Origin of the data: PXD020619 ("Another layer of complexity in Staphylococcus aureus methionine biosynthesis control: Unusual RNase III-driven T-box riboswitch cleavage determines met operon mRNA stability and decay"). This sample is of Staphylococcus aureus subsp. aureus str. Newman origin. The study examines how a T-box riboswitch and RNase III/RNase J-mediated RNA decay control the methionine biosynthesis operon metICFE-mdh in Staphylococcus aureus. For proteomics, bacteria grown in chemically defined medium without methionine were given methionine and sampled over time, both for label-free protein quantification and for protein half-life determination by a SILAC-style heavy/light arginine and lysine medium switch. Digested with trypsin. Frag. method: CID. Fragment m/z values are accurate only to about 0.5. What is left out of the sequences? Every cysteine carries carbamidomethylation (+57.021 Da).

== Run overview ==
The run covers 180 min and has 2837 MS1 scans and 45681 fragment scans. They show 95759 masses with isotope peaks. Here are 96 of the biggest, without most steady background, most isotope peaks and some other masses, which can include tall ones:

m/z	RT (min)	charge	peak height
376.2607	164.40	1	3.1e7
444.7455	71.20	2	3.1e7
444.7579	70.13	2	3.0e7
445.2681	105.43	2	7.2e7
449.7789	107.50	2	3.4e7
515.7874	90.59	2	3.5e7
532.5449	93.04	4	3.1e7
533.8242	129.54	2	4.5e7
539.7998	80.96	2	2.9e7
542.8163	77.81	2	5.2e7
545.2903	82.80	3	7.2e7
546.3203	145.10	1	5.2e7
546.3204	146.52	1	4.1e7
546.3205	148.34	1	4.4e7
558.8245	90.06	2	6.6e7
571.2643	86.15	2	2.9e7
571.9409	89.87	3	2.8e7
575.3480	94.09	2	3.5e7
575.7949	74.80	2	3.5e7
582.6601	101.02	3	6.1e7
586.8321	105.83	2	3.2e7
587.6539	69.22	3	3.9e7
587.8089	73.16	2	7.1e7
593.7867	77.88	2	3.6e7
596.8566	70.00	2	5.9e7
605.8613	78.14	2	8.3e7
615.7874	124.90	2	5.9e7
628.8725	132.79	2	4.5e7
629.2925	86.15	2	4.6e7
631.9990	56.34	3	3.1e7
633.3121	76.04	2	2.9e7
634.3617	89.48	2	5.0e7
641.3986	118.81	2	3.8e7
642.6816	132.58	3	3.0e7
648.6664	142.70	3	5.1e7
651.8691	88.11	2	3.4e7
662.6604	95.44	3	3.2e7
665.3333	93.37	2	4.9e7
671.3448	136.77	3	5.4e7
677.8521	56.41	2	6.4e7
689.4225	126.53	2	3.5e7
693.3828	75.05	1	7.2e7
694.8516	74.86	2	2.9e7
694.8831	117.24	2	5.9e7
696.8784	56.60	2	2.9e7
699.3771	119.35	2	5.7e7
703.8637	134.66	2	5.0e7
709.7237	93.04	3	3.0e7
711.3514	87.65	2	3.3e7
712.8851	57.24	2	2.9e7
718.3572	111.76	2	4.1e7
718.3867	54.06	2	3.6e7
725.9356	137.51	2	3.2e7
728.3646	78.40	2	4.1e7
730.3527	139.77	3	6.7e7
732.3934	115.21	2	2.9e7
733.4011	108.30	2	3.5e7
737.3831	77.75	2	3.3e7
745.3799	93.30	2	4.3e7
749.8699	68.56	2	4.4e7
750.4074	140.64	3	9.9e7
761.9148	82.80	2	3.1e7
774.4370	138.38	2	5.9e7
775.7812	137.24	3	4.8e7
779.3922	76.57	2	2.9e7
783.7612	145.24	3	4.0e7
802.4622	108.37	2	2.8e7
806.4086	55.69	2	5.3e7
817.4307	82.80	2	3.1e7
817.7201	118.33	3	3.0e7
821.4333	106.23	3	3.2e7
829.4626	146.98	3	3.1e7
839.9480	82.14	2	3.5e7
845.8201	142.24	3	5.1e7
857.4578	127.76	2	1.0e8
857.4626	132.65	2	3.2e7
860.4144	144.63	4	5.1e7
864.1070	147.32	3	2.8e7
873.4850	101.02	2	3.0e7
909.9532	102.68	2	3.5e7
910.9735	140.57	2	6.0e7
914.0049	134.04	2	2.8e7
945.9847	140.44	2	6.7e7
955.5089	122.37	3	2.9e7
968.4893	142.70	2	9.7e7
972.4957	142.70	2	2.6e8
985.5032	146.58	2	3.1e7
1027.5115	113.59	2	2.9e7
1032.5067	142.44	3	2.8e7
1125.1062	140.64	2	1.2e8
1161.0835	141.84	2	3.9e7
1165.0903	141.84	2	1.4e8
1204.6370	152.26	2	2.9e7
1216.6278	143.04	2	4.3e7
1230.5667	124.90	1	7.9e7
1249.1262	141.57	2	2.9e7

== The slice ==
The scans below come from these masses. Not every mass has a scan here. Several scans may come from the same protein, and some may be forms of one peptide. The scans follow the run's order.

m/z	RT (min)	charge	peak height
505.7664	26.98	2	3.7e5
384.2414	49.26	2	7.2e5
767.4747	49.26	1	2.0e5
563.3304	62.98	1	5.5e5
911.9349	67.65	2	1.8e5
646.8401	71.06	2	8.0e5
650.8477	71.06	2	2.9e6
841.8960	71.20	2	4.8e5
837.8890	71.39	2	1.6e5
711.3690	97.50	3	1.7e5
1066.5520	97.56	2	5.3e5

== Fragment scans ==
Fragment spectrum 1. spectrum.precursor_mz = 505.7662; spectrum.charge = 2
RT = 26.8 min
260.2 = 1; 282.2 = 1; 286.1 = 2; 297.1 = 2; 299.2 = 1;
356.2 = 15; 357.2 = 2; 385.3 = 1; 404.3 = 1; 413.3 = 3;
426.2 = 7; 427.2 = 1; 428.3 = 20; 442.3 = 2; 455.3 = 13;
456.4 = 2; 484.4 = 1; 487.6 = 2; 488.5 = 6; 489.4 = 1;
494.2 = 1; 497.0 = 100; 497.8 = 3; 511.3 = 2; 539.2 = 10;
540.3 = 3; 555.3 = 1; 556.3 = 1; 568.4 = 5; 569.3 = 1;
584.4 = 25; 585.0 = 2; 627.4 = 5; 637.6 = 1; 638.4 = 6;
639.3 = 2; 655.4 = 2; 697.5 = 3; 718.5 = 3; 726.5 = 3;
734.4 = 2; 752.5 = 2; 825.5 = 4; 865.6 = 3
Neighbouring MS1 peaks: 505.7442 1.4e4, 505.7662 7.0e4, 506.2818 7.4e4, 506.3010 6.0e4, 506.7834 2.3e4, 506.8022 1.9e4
What each peak is: 356.2 y3+ +GNR[+10.0083], 455.3 y4+ +V, 568.4 y5+ +I, 697.5 y6+ +E, 825.5 y7+ +Q, 413.3 y7++, 865.6 y8-NH3+, 297.1 b3-NH3+, 426.2 b4-NH3+, 539.2 b5-NH3+, 638.4 b6-NH3+, 627.4 a6+, 497.0 p-H2O++, 357.2 y3+ isotope, 427.2 b4-NH3+ isotope, 456.4 y4+ isotope, 540.3 b5-NH3+ isotope, 569.3 y5+ isotope, 639.3 b6-NH3+ isotope
Proposed sequence: QGQEIVGNR[+10.0083]
Est. probability: 99%
Protein: Protein RecA (recA, A6QGI4)

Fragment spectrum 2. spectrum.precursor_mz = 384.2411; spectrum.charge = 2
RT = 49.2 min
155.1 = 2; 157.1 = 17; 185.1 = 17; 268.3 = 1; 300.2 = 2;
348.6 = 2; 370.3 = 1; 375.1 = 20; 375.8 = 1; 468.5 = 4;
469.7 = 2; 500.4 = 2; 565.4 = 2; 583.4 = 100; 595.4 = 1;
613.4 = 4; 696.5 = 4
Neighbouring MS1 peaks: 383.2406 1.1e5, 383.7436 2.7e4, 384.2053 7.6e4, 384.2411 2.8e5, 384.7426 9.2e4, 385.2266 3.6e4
What each peak is: 268.3 y2+ +IK[+8.0142], 468.5 y4+ +TV, 583.4 y5+ +D, 696.5 y6+ +L, 185.1 b2+ +AL, 300.2 b3+ +D, 500.4 b5+ +TV, 613.4 b6+ +I, 565.4 y5-H2O+, 595.4 b6-H2O+, 157.1 a2+, 375.1 p-H2O++
Proposed sequence: ALDTVIK[+8.0142]
Est. probability: 99%
Protein: Protein RecA (recA, A6QGI4)

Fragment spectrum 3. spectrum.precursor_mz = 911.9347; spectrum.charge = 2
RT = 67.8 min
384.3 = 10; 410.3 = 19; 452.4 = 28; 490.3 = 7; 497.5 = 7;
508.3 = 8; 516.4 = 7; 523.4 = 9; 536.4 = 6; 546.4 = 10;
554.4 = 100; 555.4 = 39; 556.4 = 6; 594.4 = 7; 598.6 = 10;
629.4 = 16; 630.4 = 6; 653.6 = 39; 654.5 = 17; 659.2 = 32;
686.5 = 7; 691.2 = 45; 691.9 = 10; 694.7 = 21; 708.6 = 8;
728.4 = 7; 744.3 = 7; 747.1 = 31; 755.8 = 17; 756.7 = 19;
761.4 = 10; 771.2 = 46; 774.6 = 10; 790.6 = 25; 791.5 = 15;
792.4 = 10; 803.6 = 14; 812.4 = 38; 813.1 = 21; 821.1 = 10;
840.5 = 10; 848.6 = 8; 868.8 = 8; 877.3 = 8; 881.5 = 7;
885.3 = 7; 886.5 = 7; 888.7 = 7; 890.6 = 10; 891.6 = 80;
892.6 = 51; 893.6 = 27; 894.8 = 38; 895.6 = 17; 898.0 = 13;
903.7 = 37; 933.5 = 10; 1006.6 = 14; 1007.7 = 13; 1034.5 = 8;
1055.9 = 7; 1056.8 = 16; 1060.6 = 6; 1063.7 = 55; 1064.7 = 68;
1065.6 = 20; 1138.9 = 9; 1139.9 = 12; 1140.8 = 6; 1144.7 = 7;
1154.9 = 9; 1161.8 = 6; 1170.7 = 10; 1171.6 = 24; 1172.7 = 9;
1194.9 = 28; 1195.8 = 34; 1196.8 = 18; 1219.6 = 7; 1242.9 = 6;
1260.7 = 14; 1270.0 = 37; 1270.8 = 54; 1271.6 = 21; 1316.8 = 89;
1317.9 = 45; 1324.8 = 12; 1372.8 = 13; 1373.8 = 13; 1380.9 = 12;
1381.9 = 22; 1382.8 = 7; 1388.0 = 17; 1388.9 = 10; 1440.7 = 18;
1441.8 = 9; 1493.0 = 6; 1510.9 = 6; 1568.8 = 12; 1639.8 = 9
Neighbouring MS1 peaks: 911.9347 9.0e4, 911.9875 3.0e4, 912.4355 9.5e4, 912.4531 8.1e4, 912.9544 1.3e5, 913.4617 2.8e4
What each peak is: 384.3 y3+ +QAR[+10.0083], 497.5 y4+ +L, 554.4 y5+ +G, 653.6 y6+ +V, 790.6 y7+ +H, 891.6 y8+ +T, 1006.6 y9+ +D, 1063.7 y10+ +G, 1194.9 y11+ +M, 1380.9 y13+ +GE, 691.2 y13++, 755.8 y14++ +E, 629.4 b6+, 1170.7 b11+, 536.4 y5-H2O+, 1493.0 y14-NH3+, 555.4 y5+ isotope, 630.4 b6+ isotope, 654.5 y6+ isotope, 791.5 y7+ isotope, 892.6 y8+ isotope
Proposed sequence: AEIEGEMGDTHVGLQAR[+10.0083]
Est. probability: 99%
Protein: Protein RecA (recA, A6QGI4)

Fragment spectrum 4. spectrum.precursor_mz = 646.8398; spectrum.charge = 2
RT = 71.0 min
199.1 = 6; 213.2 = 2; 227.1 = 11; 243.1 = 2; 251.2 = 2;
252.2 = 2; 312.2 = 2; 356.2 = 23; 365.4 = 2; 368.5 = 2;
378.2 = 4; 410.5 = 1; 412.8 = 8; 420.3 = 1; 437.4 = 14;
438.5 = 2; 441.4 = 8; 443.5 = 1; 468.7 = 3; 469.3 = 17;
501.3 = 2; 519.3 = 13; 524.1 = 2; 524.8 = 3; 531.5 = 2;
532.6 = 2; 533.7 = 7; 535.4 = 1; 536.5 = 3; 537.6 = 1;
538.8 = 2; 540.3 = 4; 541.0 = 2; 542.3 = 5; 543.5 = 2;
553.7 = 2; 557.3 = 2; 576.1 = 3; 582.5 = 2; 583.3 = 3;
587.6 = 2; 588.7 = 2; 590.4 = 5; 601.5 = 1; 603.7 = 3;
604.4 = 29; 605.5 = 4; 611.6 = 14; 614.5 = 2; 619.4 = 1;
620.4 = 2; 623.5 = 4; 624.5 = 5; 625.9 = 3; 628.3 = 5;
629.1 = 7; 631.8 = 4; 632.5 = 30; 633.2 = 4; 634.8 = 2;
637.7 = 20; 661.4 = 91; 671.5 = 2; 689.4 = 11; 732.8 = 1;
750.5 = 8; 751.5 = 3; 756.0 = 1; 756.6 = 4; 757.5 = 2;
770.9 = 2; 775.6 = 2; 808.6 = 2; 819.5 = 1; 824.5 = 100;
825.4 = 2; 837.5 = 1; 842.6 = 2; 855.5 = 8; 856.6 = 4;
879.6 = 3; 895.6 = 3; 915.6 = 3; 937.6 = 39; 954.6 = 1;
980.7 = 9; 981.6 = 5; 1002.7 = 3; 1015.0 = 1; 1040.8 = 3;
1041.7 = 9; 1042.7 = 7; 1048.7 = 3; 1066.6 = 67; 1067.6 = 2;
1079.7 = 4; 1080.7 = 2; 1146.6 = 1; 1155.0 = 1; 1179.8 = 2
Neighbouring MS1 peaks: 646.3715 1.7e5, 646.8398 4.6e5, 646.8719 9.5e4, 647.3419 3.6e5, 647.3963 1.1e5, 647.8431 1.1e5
What each peak is: 378.2 y4+, 604.4 y6+ +PE, 661.4 y7+ +G, 824.5 y8+ +Y, 412.8 y8++, 937.6 y9+ +I, 1066.6 y10+ +E, 590.4 y11++ +I, 227.1 b2+ +II, 356.2 b3+ +E, 632.5 b5+ +IY, 689.4 b6+ +G, 915.6 b8+ +PE, 1002.7 b9+ +S, 671.5 b6-H2O+, 441.4 a4+, 469.3 b4+ or y9++, 605.5 y6+ isotope, 825.4 y8+ isotope, 1067.6 y10+ isotope
Proposed sequence: IIEIYGPESSGK
Est. probability: 99%
Protein: Protein RecA (recA, A6QGI4)

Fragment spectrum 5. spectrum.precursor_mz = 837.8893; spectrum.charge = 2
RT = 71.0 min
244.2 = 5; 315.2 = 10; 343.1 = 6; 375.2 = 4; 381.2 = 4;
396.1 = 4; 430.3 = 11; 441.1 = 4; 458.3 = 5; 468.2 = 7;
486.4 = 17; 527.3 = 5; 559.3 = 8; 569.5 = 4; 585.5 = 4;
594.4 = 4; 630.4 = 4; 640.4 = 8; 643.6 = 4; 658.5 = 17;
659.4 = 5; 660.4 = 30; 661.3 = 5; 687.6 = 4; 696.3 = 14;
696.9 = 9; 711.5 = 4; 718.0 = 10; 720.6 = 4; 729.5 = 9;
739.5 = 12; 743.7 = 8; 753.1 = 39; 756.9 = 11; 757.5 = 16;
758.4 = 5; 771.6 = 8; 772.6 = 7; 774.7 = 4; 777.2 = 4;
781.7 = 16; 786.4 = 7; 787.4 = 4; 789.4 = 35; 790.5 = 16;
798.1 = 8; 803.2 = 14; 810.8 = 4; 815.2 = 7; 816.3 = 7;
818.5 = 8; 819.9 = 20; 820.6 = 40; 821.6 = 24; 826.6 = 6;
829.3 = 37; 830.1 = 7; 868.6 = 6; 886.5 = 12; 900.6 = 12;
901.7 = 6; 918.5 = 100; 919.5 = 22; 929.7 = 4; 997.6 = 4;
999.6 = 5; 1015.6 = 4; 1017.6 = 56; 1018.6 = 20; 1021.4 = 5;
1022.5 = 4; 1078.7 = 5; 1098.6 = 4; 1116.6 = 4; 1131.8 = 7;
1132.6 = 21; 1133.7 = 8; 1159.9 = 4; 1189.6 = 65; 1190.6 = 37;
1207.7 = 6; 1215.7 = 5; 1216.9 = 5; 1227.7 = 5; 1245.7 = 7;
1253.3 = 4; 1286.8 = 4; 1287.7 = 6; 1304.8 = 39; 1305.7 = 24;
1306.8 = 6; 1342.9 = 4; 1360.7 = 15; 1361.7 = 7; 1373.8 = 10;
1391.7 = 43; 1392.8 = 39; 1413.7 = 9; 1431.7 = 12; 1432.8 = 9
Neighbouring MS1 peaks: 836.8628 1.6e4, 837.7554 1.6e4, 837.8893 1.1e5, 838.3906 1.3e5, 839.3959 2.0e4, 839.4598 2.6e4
What each peak is: 244.2 y2+ +PK, 430.3 y4+ +DA, 559.3 y5+ +E, 660.4 y6+ +T, 789.4 y7+ +E, 918.5 y8+ +E, 1017.6 y9+ +V, 1132.6 y10+ +D, 1189.6 y11+ +G, 1304.8 y12+ +D, 1391.7 y13+ +S, 753.1 y14++ +I, 781.7 y15++ +G, 486.4 b5+, 658.5 b7+ +GD, 757.5 b8+ +V, 886.5 b9+ +E, 1015.6 b10+ +E, 1116.6 b11+ +T, 1245.7 b12+ +E, 1360.7 b13+ +D, 1431.7 b14+ +A, 771.6 y7-H2O+, 900.6 y8-H2O+, 999.6 y9-H2O+, 1287.7 y12-NH3+, 1373.8 y13-H2O+, 640.4 b7-H2O+, 739.5 b8-H2O+, 868.6 b9-H2O+, 997.6 b10-H2O+, 1098.6 b11-H2O+, 1227.7 b12-H2O+, 1413.7 b14-H2O+, 458.3 a5+, 630.4 a7+, 729.5 a8+, 829.3 p-H2O++, 659.4 b7+ isotope, 661.3 y6+ isotope, 758.4 b8+ isotope, 790.5 y7+ isotope, 901.7 y8-H2O+ isotope, 919.5 y8+ isotope, 1018.6 y9+ isotope, 1133.7 y10+ isotope, 1190.6 y11+ isotope, 1305.7 y12+ isotope, 1361.7 b13+ isotope, 1392.8 y13+ isotope, 1432.8 b14+ isotope
Proposed sequence: LGISDGDVEETEDAPK
Est. probability: 99%
Protein: Protein RecA (recA, A6QGI4)

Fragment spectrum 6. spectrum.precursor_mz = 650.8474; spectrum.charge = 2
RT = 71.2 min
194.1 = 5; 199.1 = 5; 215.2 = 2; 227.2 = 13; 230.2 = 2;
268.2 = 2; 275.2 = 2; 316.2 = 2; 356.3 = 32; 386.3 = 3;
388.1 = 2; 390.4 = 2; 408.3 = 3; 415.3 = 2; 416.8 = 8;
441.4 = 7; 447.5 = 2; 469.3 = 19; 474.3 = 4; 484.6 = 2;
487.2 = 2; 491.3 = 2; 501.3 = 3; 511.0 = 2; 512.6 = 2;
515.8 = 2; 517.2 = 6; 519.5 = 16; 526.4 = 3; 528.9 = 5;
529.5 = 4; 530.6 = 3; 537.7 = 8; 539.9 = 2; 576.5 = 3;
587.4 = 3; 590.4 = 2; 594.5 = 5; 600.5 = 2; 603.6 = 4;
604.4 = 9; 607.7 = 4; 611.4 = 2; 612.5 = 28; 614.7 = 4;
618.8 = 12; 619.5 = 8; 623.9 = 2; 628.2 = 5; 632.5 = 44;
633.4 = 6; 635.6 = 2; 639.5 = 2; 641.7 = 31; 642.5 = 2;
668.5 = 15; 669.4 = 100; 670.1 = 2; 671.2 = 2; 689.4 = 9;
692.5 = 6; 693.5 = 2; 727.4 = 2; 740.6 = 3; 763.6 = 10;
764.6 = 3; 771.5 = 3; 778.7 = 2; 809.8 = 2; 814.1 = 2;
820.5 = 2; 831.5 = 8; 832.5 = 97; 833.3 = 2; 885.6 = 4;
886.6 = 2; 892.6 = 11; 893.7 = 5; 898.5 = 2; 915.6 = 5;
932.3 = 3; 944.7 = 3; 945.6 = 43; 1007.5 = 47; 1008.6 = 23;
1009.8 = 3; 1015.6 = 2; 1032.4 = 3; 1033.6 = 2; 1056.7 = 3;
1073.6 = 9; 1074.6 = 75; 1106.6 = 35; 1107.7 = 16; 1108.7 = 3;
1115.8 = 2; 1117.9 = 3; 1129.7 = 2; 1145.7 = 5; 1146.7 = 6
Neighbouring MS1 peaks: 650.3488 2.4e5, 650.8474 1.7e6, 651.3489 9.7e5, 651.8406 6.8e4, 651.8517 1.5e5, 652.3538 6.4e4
Against scan 4, the neutral mass is about 8.02 Da heavier. The peaks in common include that scan's b2+, b3+, b5+, b6+ and b8+. Moved by the same mass: that scan's y4+ to 386.3, y6+ to 612.5, y7+ to 669.4, y8+ to 832.5, y9+ to 945.6.
What each peak is: 386.3 y4+, 612.5 y6+ +PE, 669.4 y7+ +G, 832.5 y8+ +Y, 945.6 y9+ +I, 1074.6 y10+ +E, 537.7 y10++, 227.2 b2+ +II, 356.3 b3+ +E, 469.3 b4+ +I, 632.5 b5+ +Y, 689.4 b6+ +G, 915.6 b8+ +PE, 1146.7 b11+ +SSG, 1056.7 y10-H2O+, 199.1 a2+, 441.4 a4+, 604.4 a5+, 641.7 p-H2O++, 633.4 b5+ isotope, 833.3 y8+ isotope
Proposed sequence: IIEIYGPESSGK[+8.0142]
Est. probability: 99%
Protein: Protein RecA (recA, A6QGI4)

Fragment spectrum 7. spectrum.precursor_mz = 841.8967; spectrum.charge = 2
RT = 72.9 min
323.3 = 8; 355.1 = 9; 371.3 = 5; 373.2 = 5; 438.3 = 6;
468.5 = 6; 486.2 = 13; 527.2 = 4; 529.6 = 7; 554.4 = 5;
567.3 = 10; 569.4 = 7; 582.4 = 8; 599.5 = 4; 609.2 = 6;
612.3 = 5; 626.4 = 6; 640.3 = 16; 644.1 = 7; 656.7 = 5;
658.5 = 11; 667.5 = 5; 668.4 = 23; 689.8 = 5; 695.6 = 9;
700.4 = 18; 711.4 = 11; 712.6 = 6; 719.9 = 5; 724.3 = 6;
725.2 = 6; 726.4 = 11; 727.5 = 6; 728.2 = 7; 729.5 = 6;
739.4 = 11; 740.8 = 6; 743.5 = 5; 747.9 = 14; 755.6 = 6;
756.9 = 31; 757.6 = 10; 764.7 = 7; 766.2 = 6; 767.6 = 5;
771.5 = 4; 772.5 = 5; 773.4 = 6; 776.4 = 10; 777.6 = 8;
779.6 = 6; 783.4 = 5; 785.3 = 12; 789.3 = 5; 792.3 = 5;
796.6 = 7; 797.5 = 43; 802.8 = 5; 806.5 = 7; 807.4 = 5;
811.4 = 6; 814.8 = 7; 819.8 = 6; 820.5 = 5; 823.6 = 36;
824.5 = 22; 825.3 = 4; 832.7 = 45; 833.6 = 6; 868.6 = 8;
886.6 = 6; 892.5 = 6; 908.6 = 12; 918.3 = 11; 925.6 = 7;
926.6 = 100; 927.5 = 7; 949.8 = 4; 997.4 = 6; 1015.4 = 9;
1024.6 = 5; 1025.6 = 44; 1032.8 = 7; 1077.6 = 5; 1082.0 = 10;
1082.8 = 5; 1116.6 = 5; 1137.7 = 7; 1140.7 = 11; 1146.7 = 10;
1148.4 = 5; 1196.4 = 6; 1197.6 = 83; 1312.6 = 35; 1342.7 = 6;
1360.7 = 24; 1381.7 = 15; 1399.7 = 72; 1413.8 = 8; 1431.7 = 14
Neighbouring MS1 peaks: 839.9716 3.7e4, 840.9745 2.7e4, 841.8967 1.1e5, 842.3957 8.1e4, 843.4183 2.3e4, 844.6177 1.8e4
Relative to scan 5, this peptide measures about 8.01 Da heavier. Shared peaks include scan 5's b5+, b7+, b8+, b9+, b10+, b11+, b13+ and b14+. Shifted by that mass: that scan's y4+ to 438.3, y5+ to 567.3, y6+ to 668.4, y7+ to 797.5, y8+ to 926.6.
What each peak is: 323.3 y3+ +APK[+8.0142], 438.3 y4+ +D, 567.3 y5+ +E, 668.4 y6+ +T, 797.5 y7+ +E, 926.6 y8+ +E, 1025.6 y9+ +V, 1140.7 y10+ +D, 1197.6 y11+ +G, 1312.6 y12+ +D, 1399.7 y13+ +S, 700.4 y13++, 756.9 y14++ +I, 371.3 b4+, 486.2 b5+ +D, 658.5 b7+ +GD, 757.6 b8+ +V, 886.6 b9+ +E, 1015.4 b10+ +E, 1116.6 b11+ +T, 1360.7 b13+ +ED, 1431.7 b14+ +A, 1381.7 y13-H2O+, 776.4 y15-H2O++, 640.3 b7-H2O+, 739.4 b8-H2O+, 1342.7 b13-H2O+, 1413.8 b14-H2O+, 832.7 p-H2O++, 927.5 y8+ isotope
Proposed sequence: LGISDGDVEETEDAPK[+8.0142]
Est. probability: 99%
Protein: Protein RecA (recA, A6QGI4)

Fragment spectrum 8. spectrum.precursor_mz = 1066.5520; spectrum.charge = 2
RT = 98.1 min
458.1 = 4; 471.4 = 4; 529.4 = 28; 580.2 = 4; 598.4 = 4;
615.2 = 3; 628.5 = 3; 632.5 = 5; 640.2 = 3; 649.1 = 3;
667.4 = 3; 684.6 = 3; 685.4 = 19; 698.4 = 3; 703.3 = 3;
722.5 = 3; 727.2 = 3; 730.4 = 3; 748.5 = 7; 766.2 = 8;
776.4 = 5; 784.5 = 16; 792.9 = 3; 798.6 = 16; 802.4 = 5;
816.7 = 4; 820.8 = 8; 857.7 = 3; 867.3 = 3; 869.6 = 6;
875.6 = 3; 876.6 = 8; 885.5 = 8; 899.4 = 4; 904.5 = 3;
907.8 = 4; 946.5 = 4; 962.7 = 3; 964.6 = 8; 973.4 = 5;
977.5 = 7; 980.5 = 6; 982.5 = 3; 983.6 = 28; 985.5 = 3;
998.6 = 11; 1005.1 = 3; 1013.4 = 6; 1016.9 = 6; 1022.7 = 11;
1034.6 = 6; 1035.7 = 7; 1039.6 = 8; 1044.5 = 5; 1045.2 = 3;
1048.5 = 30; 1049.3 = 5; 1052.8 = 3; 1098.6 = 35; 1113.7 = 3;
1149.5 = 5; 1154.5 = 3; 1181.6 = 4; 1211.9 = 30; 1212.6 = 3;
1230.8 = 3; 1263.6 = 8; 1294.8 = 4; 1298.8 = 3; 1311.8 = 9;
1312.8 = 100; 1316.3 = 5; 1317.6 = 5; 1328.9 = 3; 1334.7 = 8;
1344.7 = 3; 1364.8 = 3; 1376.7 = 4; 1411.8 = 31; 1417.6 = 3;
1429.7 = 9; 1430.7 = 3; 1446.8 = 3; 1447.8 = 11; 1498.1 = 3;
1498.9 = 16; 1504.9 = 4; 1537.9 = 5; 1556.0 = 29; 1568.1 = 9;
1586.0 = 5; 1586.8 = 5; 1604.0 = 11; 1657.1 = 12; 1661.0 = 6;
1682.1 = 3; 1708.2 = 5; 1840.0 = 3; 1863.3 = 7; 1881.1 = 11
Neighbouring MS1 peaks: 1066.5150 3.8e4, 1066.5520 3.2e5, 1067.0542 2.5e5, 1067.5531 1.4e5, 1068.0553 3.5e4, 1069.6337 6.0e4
What each peak is: 529.4 y5+, 628.5 y6+ +V, 685.4 y7+ +G, 798.6 y8+ +L, 869.6 y9+ +A, 983.6 y10+ +N, 1098.6 y11+ +D, 1211.9 y12+ +L, 1312.8 y13+ +T, 1411.8 y14+ +V, 1498.9 y15+ +S, 1556.0 y16+ +G, 1657.1 y17+ +T, 1034.6 b11+, 1334.7 b14+ +DNA, 1447.8 b15+ +L, 1504.9 b16+ +G, 1604.0 b17+ +V, 1661.0 b18+ +G, 1881.1 b20+ +GY, 1294.8 y13-H2O+, 1537.9 y16-H2O+, 703.3 b8-H2O+, 802.4 b9-H2O+, 1429.7 b15-H2O+
Proposed sequence: VSTTSTGSVTLDNALGVGGYPK[+8.0142]
Est. probability: 99%
Protein: Protein RecA (recA, A6QGI4)

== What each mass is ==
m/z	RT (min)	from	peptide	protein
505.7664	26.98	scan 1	QGQEIVGNR[+10.0083]	recA
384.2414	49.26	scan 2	ALDTVIK[+8.0142]	recA
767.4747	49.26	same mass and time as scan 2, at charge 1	ALDTVIK[+8.0142]	recA
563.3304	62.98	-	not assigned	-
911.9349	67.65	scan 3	AEIEGEMGDTHVGLQAR[+10.0083]	recA
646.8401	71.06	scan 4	IIEIYGPESSGK	recA
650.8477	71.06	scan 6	IIEIYGPESSGK[+8.0142]	recA
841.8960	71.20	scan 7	LGISDGDVEETEDAPK[+8.0142]	recA
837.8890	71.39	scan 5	LGISDGDVEETEDAPK	recA
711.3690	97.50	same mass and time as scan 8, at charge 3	VSTTSTGSVTLDNALGVGGYPK[+8.0142]	recA
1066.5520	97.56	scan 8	VSTTSTGSVTLDNALGVGGYPK[+8.0142]	recA

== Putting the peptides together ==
- Scans 1, 2, 3, 4, 5, 6, 7 and 8: 6 peptides of Protein RecA (recA, A6QGI4). These scans cover residues 8-14, 36-57, 60-71, 152-168, 232-240 and 326-341 of its 347 residues.